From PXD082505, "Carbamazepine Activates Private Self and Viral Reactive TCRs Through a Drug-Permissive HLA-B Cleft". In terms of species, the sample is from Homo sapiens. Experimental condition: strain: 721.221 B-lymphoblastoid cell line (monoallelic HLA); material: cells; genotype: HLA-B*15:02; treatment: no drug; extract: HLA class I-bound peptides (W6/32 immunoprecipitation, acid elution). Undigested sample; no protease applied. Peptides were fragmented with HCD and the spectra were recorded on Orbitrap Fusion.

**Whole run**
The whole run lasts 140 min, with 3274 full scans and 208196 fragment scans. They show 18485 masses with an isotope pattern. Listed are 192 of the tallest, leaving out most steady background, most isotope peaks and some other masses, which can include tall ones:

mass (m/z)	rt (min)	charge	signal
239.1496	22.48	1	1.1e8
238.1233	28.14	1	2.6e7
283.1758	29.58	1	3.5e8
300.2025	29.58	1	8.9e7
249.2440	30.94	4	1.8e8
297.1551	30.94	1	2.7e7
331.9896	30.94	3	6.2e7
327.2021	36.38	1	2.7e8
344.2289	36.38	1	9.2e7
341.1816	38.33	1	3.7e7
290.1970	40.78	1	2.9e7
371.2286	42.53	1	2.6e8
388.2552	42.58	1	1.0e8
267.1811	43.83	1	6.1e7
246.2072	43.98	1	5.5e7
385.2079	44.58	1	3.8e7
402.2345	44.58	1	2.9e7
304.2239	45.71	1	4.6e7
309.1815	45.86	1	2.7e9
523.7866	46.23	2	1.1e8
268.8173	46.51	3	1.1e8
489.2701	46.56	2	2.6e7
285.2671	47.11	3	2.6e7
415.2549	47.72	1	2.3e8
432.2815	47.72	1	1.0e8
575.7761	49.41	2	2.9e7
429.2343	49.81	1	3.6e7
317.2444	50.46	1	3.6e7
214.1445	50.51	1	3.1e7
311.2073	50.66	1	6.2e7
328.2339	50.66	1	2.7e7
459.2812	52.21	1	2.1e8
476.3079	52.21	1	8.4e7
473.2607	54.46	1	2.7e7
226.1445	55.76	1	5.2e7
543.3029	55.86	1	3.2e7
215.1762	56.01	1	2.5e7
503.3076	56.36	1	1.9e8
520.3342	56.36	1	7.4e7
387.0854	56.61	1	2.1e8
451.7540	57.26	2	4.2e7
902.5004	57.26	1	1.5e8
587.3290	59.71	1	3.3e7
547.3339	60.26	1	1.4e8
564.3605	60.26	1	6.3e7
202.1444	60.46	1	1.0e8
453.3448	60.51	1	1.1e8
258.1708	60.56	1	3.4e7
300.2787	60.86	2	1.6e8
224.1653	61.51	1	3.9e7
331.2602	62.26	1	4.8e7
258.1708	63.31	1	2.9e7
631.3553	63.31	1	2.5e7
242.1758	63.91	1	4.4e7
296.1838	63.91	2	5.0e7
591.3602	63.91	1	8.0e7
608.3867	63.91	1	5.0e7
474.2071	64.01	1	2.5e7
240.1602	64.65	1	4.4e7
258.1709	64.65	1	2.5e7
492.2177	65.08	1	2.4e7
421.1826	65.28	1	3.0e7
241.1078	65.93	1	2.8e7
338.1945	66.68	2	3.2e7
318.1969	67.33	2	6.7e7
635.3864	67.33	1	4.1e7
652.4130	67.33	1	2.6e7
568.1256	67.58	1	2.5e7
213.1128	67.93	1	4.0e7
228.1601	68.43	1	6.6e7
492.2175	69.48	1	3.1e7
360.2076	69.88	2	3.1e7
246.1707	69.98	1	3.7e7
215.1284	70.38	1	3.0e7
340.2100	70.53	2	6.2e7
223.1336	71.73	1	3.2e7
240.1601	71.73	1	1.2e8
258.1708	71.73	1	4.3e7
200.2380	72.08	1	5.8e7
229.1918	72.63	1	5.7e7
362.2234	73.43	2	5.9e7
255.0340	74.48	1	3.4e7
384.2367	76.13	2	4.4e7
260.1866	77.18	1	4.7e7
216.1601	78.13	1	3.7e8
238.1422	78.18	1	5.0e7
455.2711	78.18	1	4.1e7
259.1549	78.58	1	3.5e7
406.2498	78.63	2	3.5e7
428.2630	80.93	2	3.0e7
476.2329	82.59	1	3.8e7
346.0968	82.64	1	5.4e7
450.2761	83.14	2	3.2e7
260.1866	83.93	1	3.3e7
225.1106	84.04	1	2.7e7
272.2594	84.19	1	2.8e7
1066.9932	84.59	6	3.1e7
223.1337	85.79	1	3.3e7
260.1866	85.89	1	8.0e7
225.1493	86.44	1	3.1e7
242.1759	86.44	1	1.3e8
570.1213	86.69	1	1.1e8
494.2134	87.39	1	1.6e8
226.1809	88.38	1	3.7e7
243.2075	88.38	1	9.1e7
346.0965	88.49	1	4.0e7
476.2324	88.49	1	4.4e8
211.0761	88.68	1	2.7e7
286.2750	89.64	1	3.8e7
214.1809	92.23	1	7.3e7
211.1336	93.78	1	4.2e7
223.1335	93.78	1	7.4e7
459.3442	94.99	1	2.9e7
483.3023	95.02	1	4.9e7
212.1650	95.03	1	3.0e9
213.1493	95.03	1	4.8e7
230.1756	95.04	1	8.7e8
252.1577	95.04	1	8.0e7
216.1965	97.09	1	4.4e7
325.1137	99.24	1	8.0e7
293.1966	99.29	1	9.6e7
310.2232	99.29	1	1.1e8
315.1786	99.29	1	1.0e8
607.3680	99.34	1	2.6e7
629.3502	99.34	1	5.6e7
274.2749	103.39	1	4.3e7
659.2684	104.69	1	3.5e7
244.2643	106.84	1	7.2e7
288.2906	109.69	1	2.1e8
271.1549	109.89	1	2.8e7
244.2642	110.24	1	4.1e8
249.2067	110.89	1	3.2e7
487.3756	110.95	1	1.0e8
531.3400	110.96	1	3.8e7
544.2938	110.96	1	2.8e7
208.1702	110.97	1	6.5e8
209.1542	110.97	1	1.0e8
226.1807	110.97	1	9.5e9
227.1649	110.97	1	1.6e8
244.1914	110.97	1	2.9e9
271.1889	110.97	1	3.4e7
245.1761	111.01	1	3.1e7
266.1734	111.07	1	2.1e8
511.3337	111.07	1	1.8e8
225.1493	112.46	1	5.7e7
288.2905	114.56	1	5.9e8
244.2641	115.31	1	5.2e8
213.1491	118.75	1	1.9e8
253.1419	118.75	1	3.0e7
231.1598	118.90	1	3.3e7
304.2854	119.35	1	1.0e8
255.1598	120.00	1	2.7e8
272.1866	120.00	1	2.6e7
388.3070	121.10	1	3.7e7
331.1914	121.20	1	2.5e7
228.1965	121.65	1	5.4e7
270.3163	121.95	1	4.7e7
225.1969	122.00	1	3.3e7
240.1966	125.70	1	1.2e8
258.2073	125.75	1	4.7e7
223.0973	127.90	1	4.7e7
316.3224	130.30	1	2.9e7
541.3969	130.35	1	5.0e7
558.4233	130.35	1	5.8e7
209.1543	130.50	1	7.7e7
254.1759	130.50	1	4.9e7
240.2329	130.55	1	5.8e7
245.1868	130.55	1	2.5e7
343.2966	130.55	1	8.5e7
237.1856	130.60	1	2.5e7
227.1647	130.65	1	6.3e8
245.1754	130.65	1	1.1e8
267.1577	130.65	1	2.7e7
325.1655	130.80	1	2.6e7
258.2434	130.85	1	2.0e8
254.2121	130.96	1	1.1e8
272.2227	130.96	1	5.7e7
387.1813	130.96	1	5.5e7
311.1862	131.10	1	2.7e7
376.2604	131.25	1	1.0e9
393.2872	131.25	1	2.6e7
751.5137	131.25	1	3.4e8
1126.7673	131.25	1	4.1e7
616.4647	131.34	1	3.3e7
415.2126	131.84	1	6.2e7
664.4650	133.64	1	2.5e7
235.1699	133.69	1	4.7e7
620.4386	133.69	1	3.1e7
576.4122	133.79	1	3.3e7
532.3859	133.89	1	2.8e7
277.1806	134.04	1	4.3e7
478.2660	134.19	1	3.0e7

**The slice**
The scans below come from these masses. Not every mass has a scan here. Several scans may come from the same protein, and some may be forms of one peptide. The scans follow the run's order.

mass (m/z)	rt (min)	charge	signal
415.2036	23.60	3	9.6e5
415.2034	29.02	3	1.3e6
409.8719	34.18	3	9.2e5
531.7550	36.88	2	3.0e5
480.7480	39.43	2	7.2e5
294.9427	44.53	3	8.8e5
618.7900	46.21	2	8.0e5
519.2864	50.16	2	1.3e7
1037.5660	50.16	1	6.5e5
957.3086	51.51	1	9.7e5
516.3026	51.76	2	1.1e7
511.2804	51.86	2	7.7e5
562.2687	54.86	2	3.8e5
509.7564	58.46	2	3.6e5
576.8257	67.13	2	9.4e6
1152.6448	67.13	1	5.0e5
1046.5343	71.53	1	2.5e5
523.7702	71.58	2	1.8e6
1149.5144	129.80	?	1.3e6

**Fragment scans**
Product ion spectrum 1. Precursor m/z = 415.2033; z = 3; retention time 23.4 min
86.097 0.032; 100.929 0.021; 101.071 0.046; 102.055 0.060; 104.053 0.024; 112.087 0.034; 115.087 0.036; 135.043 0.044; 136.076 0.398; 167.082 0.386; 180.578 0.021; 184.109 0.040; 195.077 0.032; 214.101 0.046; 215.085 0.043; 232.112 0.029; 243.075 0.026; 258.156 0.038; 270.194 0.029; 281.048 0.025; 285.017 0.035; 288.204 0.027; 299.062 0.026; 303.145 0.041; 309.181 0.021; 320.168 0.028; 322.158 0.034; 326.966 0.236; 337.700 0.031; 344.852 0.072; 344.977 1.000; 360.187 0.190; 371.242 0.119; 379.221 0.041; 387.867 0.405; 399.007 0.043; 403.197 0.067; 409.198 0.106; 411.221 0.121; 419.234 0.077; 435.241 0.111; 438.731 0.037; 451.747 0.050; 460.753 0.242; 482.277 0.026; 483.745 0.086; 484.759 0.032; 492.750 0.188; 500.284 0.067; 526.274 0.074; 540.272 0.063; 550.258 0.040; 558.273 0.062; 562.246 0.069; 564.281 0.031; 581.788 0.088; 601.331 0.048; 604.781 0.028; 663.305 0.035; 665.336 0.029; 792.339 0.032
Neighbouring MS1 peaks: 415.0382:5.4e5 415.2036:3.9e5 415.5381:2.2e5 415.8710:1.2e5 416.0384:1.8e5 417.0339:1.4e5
Fragment ions: {"y2": 322.158, "y3": 435.241, "y4": 564.281, "y5": 665.336, "y6++": 411.221, "y7++": 492.750, "y8++": 558.273, "y2-CH4SO": 258.156, "y3-CH4SO": 371.242, "y4-CH4SO": 500.284, "y5-CH4SO": 601.331, "y6-CH4SO++": 379.221, "y7-CH4SO++": 460.753, "y7-H2O++": 483.745, "y8-CH4SO++": 526.274, "b2-NH3": 243.075, "b4-NH3": 562.246, "b5-NH3": 663.305, "b6-NH3": 792.339, "a1": 101.071, "a2": 232.112, "parent-H2O+++": 409.198, "Imm-L/I": 86.097, "Imm-E": 102.055, "Imm-M": 104.053, "Imm-R-NH3": 112.087, "Imm-Y": 136.076}
Candidate sequences:
- QMYRTEIRM(+15.99) (confidence 0.99)
Protein: Large ribosomal subunit protein uL30 (RPL7, P18124)

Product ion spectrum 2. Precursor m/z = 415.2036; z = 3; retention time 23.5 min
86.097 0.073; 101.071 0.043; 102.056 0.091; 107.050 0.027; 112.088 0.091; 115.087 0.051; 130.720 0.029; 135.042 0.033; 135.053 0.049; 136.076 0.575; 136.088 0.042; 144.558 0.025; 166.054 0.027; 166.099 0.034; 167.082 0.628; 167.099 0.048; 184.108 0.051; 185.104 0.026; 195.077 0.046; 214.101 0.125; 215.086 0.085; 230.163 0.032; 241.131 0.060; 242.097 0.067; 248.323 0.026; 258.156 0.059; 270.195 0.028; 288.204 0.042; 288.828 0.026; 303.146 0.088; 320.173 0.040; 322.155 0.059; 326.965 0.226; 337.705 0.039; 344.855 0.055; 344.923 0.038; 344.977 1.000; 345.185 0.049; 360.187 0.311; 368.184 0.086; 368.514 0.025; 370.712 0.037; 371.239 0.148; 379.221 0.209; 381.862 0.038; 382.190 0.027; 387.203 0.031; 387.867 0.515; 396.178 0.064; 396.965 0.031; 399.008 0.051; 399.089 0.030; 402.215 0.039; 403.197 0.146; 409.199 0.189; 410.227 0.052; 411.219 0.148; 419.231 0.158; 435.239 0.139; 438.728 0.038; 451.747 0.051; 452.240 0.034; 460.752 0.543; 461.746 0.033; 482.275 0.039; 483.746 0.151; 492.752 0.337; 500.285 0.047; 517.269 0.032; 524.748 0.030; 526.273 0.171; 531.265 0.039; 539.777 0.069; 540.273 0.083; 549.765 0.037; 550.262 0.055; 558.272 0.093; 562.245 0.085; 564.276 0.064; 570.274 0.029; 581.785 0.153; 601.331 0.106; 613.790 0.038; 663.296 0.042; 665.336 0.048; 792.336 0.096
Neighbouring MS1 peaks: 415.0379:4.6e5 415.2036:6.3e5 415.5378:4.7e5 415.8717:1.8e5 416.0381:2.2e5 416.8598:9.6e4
Same precursor as scan 1 and at about the same time. Recurring here: that scan's y2, y3, y4, y5, y6++, y7++ and y8++.
Fragment ions: {"y1": 166.054, "y2": 322.155, "y3": 435.239, "y4": 564.276, "y5": 665.336, "y6++": 411.219, "y7++": 492.752, "y8++": 558.272, "b8++": 539.777, "y2-CH4SO": 258.156, "y3-CH4SO": 371.239, "y4-CH4SO": 500.285, "y5-CH4SO": 601.331, "y6-CH4SO++": 379.221, "y6-H2O++": 402.215, "y7-CH4SO++": 460.752, "y7-H2O++": 483.746, "y8-CH4SO++": 526.273, "y8-NH3++": 549.765, "b2-H2O": 242.097, "b4-NH3": 562.245, "b5-NH3": 663.296, "b6-NH3": 792.336, "b6-H2O++": 396.178, "b8-NH3++": 531.265, "a1": 101.071, "parent-H2O+++": 409.199, "YRTE internal": 550.262, "Imm-L/I": 86.097, "Imm-E": 102.056, "Imm-R-NH3": 112.088, "Imm-Y": 136.076}
Candidate sequences:
- QMYRTEIRM(+15.99) (confidence 0.99)
Protein: Large ribosomal subunit protein uL30 (RPL7, P18124)

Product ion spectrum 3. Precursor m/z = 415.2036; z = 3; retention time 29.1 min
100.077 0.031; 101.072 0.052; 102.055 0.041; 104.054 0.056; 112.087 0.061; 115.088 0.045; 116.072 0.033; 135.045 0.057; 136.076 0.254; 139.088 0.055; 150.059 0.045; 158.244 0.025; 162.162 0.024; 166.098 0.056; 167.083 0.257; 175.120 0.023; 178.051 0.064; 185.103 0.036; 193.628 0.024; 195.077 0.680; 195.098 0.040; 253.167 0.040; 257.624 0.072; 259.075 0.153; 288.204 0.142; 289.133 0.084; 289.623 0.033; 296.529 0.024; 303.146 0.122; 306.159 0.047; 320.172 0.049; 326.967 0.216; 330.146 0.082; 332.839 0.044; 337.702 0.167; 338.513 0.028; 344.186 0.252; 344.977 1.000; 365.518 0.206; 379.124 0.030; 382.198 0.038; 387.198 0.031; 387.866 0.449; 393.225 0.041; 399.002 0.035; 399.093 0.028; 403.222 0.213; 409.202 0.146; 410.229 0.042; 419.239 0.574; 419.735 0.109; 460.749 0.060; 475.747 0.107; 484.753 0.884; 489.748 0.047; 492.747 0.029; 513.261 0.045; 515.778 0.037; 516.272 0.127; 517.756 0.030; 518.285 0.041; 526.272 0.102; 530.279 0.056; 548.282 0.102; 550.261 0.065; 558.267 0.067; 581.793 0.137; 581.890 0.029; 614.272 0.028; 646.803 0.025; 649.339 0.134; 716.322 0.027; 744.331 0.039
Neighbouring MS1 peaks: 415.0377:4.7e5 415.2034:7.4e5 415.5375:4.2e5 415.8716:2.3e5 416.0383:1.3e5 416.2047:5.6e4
Fragment ions: {"y1": 150.059, "y2": 306.159, "y3": 419.239, "y4": 548.282, "y5": 649.339, "y6++": 403.222, "y7++": 484.753, "y8++": 558.267, "y2-NH3": 289.133, "y4-H2O": 530.279, "y7-H2O++": 475.747, "y8-CH4SO++": 526.272, "b2-NH3": 259.075, "b4-NH3++": 289.623, "a1": 101.072, "parent-H2O+++": 409.202, "RTE internal": 387.198, "YRTE internal": 550.261, "Imm-E": 102.055, "Imm-M": 104.054, "Imm-R-NH3": 112.087, "Imm-Y": 136.076}
Candidate sequences:
- QM(+15.99)YRTEIRM (confidence 0.99)
Protein: Large ribosomal subunit protein uL30 (RPL7, P18124)

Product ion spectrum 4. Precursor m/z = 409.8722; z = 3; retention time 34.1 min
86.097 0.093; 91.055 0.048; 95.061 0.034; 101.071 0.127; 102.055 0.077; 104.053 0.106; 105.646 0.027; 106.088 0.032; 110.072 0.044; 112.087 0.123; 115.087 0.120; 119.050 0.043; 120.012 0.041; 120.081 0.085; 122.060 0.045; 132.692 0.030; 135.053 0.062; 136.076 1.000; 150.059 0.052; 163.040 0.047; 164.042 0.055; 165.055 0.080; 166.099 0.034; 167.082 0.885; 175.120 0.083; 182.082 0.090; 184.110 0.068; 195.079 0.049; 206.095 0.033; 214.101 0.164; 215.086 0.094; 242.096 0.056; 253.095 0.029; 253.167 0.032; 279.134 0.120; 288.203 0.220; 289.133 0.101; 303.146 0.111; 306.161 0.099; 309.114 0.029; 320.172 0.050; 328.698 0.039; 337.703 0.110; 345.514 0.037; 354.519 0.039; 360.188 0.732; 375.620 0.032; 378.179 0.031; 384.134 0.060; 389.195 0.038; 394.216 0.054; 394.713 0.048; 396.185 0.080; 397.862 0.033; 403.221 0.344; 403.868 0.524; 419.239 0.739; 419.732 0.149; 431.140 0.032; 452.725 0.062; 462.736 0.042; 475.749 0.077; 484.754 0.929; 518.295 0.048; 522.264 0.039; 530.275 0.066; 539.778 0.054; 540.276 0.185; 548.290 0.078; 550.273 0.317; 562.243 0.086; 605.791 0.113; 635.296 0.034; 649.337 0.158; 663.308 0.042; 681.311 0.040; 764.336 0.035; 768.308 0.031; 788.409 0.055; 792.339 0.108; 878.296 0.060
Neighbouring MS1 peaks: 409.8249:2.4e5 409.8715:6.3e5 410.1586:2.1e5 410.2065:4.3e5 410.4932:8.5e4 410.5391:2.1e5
Against scan 1, the neutral mass is about 15.99 Da lighter. Moved by the same mass, divided by the ion's charge: scan 1's y2 to 306.161, y3 to 419.239, y4 to 548.290, y5 to 649.337, y6++ to 403.221.
Fragment ions: {"y1": 150.059, "y2": 306.161, "y3": 419.239, "y4": 548.290, "y5": 649.337, "y6++": 403.221, "y7++": 484.754, "y8++": 550.273, "b8++": 539.778, "y2-NH3": 289.133, "y4-H2O": 530.275, "y6-NH3": 788.409, "y6-H2O++": 394.216, "y6-NH3++": 394.713, "y7-H2O++": 475.749, "b2-H2O": 242.096, "b4-NH3": 562.243, "b6-NH3": 792.339, "b6-H2O++": 396.185, "b7-H2O++": 452.725, "a1": 101.071, "parent-H2O+++": 403.868, "YR internal": 320.172, "Imm-L/I": 86.097, "Imm-E": 102.055, "Imm-M": 104.053, "Imm-R-NH3": 112.087, "Imm-Y": 136.076}
Candidate sequences:
- QMYRTEIRM (confidence 0.99)
Protein: Large ribosomal subunit protein uL30 (RPL7, P18124)

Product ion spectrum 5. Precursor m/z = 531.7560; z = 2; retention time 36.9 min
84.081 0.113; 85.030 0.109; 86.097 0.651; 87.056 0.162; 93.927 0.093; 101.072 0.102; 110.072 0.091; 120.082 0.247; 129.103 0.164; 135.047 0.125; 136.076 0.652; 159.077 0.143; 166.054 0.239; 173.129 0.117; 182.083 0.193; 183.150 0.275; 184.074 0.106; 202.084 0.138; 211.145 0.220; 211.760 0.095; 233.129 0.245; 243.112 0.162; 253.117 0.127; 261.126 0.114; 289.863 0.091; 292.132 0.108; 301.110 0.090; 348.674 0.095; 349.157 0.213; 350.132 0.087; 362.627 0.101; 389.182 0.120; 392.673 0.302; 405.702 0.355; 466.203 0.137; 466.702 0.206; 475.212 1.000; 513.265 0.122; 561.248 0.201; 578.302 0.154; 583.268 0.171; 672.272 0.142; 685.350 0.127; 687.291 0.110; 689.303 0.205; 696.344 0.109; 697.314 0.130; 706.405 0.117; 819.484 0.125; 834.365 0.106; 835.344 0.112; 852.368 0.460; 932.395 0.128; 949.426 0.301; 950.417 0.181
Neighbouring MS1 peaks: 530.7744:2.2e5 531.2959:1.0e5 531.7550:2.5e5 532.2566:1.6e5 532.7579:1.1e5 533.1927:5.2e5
Fragment ions: {"y2": 253.117, "y5": 561.248, "y6": 689.303, "y7": 852.368, "y8": 949.426, "y8++": 475.212, "b2": 211.145, "b6": 696.344, "b6++": 348.674, "b7++": 405.702, "y3-H2O": 349.157, "y3-NH3": 350.132, "y6-NH3": 672.272, "y7-H2O": 834.365, "y7-NH3": 835.344, "y8-NH3": 932.395, "y8-H2O++": 466.203, "y8-NH3++": 466.702, "a2": 183.150, "NS-H2O internal": 184.074, "NS internal": 202.084, "PY-CO internal": 233.129, "PY internal": 261.126, "YQ internal": 292.132, "PYQ internal": 389.182, "PYQGH internal": 583.268, "Imm-L/I": 86.097, "Imm-N": 87.056, "Imm-Q": 101.072, "Imm-H": 110.072, "Imm-F": 120.082, "Imm-Y": 136.076}
Candidate sequences:
- LPYQGHNSF (confidence 0.95)
Protein: tRNA (guanine(10)-N(2))-methyltransferase TRMT11 (TRMT11, Q7Z4G4)

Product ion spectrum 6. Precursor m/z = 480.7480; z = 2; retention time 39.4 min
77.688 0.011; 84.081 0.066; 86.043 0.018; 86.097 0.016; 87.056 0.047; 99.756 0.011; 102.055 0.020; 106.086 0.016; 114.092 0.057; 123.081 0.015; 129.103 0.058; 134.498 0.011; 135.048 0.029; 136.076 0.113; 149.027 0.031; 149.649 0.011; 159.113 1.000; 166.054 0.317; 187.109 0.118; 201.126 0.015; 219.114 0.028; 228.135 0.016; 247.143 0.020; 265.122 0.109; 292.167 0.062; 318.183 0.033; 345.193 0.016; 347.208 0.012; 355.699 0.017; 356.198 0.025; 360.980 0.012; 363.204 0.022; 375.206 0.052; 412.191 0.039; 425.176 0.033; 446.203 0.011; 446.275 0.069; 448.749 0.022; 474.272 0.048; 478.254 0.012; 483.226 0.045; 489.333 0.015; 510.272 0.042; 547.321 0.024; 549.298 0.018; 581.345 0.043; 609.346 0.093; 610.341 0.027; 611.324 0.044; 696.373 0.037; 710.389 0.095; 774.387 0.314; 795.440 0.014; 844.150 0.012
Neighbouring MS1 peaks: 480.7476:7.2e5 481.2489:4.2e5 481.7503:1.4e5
Fragment ions: {"y1": 166.054, "y2": 265.122, "y3": 412.191, "y4": 483.226, "y5": 611.324, "y6": 774.387, "b2": 187.109, "b5": 549.298, "b6": 696.373, "b7": 795.440, "y1-CH4SO": 102.055, "y2-CH4SO": 201.126, "y5-CH4SO": 547.321, "y6-CH4SO": 710.389, "a2": 159.113, "parent-CH4SO++": 448.749, "AF internal": 219.114, "FV internal": 247.143, "YK internal": 292.167, "AFV internal": 318.183, "KAF internal": 347.208, "YKA internal": 363.204, "KAFV internal": 446.275, "YKAF internal": 510.272, "Imm-K-NH3": 84.081, "Imm-Y": 136.076}
Candidate sequences:
- SVYKAFVM(+15.99) (confidence 0.99)
Protein: BOS complex subunit TMEM147 (TMEM147, Q9BVK8)

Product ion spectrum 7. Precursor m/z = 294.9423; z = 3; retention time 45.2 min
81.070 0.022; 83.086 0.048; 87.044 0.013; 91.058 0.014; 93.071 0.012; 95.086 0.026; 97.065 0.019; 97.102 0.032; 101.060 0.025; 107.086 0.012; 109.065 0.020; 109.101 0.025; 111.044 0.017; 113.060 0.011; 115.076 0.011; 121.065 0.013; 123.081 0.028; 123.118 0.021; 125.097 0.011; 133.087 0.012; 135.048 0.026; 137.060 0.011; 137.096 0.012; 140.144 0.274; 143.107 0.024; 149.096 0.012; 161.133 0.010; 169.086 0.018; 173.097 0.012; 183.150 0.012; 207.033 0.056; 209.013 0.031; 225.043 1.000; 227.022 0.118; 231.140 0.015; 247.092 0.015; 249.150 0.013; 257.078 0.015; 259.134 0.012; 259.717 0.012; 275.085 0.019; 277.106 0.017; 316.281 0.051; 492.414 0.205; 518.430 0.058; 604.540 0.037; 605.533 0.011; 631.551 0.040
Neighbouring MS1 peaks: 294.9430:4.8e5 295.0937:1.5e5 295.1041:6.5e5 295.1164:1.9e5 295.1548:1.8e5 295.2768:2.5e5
Fragment ions: -
Candidate sequences: unassigned

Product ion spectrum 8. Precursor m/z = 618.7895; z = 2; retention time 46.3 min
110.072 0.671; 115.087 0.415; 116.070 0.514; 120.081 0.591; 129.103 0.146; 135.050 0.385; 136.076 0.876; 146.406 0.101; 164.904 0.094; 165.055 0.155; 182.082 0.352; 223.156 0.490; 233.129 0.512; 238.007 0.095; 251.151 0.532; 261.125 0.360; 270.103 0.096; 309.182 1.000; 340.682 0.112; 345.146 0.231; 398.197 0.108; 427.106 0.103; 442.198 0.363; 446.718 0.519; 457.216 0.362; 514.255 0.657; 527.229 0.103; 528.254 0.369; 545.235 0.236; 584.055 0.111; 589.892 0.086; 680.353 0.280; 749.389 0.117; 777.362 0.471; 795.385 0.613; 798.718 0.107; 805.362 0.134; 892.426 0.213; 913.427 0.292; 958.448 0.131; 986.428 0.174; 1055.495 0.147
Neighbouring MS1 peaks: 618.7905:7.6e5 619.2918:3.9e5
Fragment ions: {"y1": 182.082, "y2": 345.146, "y3": 442.198, "y7": 986.428, "b2": 251.151, "b5": 680.353, "b5++": 340.682, "b6": 795.385, "b6++": 398.197, "b7": 892.426, "b7++": 446.718, "b8": 1055.495, "b8++": 528.254, "b6-H2O": 777.362, "a2": 223.156, "PY-CO internal": 233.129, "PY internal": 261.125, "KWDD internal": 545.235, "Imm-H": 110.072, "Imm-Y": 136.076}
Candidate sequences:
- HLKWDDPYY (confidence 0.99)
Protein: Rho GTPase-activating protein 1 (ARHGAP1, Q07960)

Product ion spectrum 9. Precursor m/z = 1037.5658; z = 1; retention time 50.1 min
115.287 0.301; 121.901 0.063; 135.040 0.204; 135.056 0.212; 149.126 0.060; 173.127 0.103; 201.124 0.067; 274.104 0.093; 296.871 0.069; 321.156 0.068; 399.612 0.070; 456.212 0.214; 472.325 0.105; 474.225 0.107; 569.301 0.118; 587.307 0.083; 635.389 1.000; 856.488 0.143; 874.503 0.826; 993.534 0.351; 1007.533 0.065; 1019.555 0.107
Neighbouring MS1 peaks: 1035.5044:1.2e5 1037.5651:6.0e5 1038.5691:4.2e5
Fragment ions: {"y5": 635.389, "b2": 201.124, "b5": 474.225, "b6": 587.307, "b8": 856.488, "b5-H2O": 456.212, "b6-H2O": 569.301, "a2": 173.127, "parent-H2O": 1019.555, "SDA internal": 274.104}
Candidate sequences:
- TVSDAILRY (confidence 0.99)
Protein: Sorting nexin-11 (SNX11, Q9Y5W9)

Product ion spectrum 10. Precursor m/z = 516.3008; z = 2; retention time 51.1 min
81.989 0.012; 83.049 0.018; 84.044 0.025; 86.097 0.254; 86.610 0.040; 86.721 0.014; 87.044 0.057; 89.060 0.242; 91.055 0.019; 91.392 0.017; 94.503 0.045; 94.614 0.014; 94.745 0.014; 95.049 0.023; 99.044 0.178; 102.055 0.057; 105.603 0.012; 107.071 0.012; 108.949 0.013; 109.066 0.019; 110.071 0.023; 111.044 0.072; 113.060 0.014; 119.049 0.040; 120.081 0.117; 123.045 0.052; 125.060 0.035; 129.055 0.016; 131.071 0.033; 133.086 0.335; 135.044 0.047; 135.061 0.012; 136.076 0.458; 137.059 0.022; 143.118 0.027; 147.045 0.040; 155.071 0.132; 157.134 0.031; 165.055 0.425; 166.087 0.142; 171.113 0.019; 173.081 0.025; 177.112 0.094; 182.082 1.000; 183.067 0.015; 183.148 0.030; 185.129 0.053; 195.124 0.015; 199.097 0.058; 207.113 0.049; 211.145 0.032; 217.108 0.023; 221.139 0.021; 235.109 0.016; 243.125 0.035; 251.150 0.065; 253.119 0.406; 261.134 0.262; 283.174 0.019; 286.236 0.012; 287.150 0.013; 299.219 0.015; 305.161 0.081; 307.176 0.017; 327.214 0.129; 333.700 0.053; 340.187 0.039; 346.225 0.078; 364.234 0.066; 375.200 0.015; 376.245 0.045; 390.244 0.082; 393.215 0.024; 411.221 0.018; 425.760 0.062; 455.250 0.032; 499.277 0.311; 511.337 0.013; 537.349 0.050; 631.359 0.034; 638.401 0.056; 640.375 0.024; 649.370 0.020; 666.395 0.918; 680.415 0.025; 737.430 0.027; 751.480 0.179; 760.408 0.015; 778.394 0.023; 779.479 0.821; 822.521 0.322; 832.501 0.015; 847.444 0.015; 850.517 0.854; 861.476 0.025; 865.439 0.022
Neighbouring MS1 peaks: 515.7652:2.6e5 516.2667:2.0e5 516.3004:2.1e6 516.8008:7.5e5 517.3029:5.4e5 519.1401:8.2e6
Fragment ions: {"y1": 182.082, "y2": 253.119, "y7": 861.476, "b2": 171.113, "b3": 327.214, "b5": 537.349, "b6": 666.395, "b6++": 333.700, "b7": 779.479, "b7++": 390.244, "b8": 850.517, "b8++": 425.760, "y2-H2O": 235.109, "b6-NH3": 649.370, "b8-H2O": 832.501, "a2": 143.118, "a3": 299.219, "a6": 638.401, "a7": 751.480, "a8": 822.521, "LA-CO internal": 157.134, "PL-CO internal": 183.148, "LA internal": 185.129, "PL internal": 211.145, "PLE internal": 340.187, "Imm-E-H2O": 84.044, "Imm-L/I": 86.097, "Imm-E": 102.055, "Imm-Y": 136.076}
Candidate sequences:
- AVRPLELAY (confidence 0.90)
Protein: Ubl carboxyl-terminal hydrolase 18 (USP18, Q9UMW8)

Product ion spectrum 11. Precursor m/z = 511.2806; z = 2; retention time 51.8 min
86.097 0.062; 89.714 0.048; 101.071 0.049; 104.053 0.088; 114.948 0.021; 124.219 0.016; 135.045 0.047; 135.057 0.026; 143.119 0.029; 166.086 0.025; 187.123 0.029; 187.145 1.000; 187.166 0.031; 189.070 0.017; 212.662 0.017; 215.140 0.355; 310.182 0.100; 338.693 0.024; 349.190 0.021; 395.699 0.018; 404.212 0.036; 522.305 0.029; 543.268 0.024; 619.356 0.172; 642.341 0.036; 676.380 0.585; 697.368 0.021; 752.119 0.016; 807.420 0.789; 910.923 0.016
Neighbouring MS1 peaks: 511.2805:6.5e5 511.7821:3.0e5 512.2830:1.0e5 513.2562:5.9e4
Fragment ions: {"y1": 166.086, "y4": 522.305, "y5": 619.356, "y5++": 310.182, "y6": 676.380, "y6++": 338.693, "y7": 807.420, "y7++": 404.212, "b2": 215.140, "y7-NH3++": 395.699, "a2": 187.145, "MG internal": 189.070, "Imm-L/I": 86.097, "Imm-M": 104.053}
Candidate sequences:
- TLMGPTRVF (confidence 0.95)
Protein: Nucleoside diphosphate kinase 6 (NME6, O75414)

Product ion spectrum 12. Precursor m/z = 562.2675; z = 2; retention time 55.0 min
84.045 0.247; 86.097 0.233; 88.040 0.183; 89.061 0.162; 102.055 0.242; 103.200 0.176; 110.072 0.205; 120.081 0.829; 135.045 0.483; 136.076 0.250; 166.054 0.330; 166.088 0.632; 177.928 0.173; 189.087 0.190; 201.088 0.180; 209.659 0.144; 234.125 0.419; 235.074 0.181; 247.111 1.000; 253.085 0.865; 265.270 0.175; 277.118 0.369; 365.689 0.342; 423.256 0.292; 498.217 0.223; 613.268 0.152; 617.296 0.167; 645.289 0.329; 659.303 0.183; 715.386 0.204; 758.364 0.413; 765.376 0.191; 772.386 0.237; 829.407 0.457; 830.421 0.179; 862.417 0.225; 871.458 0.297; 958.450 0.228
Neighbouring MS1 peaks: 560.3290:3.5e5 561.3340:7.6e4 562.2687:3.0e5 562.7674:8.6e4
Fragment ions: {"y1": 166.088, "b2": 247.111, "b4": 498.217, "b5": 645.289, "b6": 758.364, "b7": 829.407, "b8": 958.450, "y2-H2O": 277.118, "AE internal": 201.088, "Imm-E-H2O": 84.045, "Imm-L/I": 86.097, "Imm-E": 102.055, "Imm-H": 110.072, "Imm-F": 120.081}
Candidate sequences:
- M(+15.99)VNHFIAEF (confidence 0.99)
Protein: Heat shock cognate 71 kDa protein (HSPA8, P11142)

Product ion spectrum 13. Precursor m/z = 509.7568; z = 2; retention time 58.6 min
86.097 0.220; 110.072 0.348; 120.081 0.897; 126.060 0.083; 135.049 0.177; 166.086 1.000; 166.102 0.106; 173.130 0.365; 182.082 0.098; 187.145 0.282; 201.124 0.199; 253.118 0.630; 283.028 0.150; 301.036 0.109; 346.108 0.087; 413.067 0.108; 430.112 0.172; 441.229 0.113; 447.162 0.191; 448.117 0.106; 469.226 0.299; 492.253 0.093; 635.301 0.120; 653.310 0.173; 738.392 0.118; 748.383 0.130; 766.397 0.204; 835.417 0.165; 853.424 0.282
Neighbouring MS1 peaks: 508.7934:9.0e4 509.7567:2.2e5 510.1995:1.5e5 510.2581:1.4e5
Fragment ions: {"y1": 166.086, "y2": 253.118, "b2": 201.124, "b4": 469.226, "b6": 653.310, "b7": 766.397, "b8": 853.424, "b6-H2O": 635.301, "b7-H2O": 748.383, "b8-H2O": 835.417, "a2": 173.130, "a4": 441.229, "Imm-L/I": 86.097, "Imm-H": 110.072, "Imm-F": 120.081}
Candidate sequences:
- SLMHPSISF (confidence 0.90)
Protein: DNA mismatch repair protein Mlh3 (MLH3, Q9UHC1)

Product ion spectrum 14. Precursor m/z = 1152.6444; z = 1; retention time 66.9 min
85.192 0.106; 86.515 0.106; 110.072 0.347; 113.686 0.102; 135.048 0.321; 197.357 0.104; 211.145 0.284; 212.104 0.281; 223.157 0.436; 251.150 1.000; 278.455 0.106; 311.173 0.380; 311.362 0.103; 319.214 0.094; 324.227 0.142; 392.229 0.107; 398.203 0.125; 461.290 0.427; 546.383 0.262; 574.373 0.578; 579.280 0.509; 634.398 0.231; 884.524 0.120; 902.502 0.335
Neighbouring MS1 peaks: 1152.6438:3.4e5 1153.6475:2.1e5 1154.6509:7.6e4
Fragment ions: {"y5": 579.280, "y8": 902.502, "b2": 251.150, "b4": 461.290, "b5": 574.373, "a2": 223.157, "LP internal": 211.145, "PN internal": 212.104, "PNV internal": 311.173, "LPL internal": 324.227, "PNVS internal": 398.203, "PLLPNV internal": 634.398, "Imm-H": 110.072}
Candidate sequences:
- HLPLLPNVSY (confidence 0.90)
Protein: Phosphatidate phosphatase LPIN1 (LPIN1, Q14693)

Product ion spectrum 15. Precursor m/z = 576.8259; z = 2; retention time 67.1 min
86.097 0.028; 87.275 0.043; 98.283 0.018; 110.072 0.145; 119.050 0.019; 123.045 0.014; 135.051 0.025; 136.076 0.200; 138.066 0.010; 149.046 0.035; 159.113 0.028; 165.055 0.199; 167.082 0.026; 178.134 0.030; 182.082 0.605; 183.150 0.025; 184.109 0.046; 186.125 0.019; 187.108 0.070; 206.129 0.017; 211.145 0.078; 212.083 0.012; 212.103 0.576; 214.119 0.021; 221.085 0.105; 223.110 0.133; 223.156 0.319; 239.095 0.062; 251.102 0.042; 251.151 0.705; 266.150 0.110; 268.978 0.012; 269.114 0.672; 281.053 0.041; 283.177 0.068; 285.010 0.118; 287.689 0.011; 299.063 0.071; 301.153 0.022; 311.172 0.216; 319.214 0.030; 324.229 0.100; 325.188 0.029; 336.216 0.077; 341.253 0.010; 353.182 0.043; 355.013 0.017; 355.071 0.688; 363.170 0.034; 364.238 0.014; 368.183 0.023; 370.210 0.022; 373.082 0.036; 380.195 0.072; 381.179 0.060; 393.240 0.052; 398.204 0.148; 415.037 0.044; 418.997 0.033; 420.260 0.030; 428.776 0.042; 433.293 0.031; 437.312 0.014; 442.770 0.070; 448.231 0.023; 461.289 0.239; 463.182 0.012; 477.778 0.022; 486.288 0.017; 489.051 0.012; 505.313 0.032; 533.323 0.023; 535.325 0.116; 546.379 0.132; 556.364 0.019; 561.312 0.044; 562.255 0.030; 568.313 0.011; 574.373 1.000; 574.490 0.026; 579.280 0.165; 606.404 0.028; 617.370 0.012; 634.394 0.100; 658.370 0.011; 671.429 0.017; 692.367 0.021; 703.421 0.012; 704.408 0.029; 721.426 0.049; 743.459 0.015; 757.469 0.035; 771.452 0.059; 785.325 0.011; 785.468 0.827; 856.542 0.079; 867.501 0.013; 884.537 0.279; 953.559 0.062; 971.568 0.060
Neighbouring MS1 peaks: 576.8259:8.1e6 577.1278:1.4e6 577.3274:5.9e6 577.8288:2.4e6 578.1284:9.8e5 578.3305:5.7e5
The same neutral mass as scan 14, at another charge and at about the same time. Shared peaks include that scan's b2, b4, b5 and y5.
Fragment ions: {"y1": 182.082, "y2": 269.114, "y3": 368.183, "y5": 579.280, "y6": 692.367, "b2": 251.151, "b4": 461.289, "b5": 574.373, "b5++": 287.689, "b6": 671.429, "b6++": 336.216, "b7": 785.468, "b7++": 393.240, "b8": 884.537, "b8++": 442.770, "b9": 971.568, "b9++": 486.288, "y2-H2O": 251.102, "y5-NH3": 562.255, "b5-H2O": 556.364, "b9-H2O": 953.559, "b9-NH3++": 477.778, "a2": 223.156, "a4": 433.293, "a5": 546.379, "a7": 757.469, "a8": 856.542, "parent-NH3++": 568.313, "VS-CO internal": 159.113, "LP-CO internal": 183.150, "PN-CO internal": 184.109, "NV-CO internal": 186.125, "VS internal": 187.108, "LP internal": 211.145, "PN internal": 212.103, "NV internal": 214.119, "NVS internal": 301.153, "PNV internal": 311.172, "LPL internal": 324.229, "LPN internal": 325.188, "PNVS internal": 398.204, "LPLL internal": 437.312, "PLLPN internal": 535.325, "PLLPNV internal": 634.394, "Imm-L/I": 86.097, "Imm-H": 110.072, "Imm-Y": 136.076}
Candidate sequences:
- HLPLLPNVSY (confidence 0.99)
Protein: Phosphatidate phosphatase LPIN1 (LPIN1, Q14693)

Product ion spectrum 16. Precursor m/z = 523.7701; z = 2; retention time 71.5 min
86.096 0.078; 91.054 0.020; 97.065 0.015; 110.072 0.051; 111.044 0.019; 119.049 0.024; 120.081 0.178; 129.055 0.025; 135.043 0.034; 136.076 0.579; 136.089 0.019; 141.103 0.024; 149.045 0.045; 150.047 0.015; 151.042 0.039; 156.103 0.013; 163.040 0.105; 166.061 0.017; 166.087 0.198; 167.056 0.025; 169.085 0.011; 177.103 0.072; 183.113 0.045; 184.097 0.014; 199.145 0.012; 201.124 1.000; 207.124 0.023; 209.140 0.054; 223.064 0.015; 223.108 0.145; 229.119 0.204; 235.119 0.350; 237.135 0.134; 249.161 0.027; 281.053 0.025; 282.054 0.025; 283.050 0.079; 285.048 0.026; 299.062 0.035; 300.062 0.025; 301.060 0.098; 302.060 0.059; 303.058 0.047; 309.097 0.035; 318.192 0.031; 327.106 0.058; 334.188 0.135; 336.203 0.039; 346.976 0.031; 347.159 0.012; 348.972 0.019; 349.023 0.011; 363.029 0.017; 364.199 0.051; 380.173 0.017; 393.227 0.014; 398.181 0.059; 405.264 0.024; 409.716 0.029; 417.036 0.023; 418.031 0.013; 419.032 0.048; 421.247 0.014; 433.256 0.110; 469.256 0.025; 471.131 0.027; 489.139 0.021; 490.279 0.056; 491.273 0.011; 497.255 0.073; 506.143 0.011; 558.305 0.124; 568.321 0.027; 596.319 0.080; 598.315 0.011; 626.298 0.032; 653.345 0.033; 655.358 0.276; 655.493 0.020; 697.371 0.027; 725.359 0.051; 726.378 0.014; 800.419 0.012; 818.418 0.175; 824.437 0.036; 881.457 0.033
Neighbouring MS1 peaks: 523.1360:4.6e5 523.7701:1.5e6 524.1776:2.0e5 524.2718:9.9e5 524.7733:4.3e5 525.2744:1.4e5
Fragment ions: {"y1": 166.087, "y2": 223.108, "y4": 421.247, "y5": 558.305, "y6": 655.358, "y7": 818.418, "y7++": 409.716, "b2": 229.119, "b5": 626.298, "b6": 725.359, "b7": 824.437, "b8": 881.457, "a2": 201.124, "a6": 697.371, "VV internal": 199.145, "PH-CO internal": 207.124, "HV-CO internal": 209.140, "PH internal": 235.119, "HV internal": 237.135, "PHV internal": 334.188, "HVV internal": 336.203, "HVVG internal": 393.227, "YPH internal": 398.181, "PHVV internal": 433.256, "PHVVG internal": 490.279, "YPHV internal": 497.255, "Imm-L/I": 86.096, "Imm-H": 110.072, "Imm-F": 120.081, "Imm-Y": 136.076}
Candidate sequences:
- DLYPHVVGF (confidence 0.99)
Protein: Rho GTPase-activating protein 1 (ARHGAP1, Q07960)

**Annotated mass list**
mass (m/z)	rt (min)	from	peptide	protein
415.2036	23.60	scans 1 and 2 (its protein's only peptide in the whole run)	QMYRTEIRM(+15.99)	RPL7 (rests on one peptide)
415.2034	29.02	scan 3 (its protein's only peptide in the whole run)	QM(+15.99)YRTEIRM	RPL7 (rests on one peptide)
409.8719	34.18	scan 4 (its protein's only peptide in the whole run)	QMYRTEIRM	RPL7 (rests on one peptide)
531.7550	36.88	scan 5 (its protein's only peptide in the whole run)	LPYQGHNSF	TRMT11 (rests on one peptide)
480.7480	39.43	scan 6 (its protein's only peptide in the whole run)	SVYKAFVM(+15.99)	TMEM147 (rests on one peptide)
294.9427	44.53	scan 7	not assigned	-
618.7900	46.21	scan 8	HLKWDDPYY	ARHGAP1
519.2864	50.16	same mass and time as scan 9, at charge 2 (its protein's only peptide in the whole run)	TVSDAILRY	SNX11 (rests on one peptide)
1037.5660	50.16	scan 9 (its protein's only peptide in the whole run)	TVSDAILRY	SNX11 (rests on one peptide)
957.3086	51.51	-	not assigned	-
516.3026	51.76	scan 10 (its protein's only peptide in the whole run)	AVRPLELAY	USP18 (rests on one peptide)
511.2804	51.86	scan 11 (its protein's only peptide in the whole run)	TLMGPTRVF	NME6 (rests on one peptide)
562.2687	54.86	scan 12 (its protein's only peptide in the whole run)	M(+15.99)VNHFIAEF	HSPA8 (rests on one peptide)
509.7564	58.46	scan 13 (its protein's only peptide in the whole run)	SLMHPSISF	MLH3 (rests on one peptide)
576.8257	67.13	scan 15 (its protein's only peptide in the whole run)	HLPLLPNVSY	LPIN1 (rests on one peptide)
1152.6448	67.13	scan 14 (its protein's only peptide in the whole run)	HLPLLPNVSY	LPIN1 (rests on one peptide)
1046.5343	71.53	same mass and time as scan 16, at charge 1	DLYPHVVGF	ARHGAP1
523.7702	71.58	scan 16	DLYPHVVGF	ARHGAP1
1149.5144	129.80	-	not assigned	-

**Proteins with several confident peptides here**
- Scans 8 and 16: 2 peptides of Rho GTPase-activating protein 1 (ARHGAP1, Q07960). These scans cover residues 57-65 and 333-341 of its 439 residues.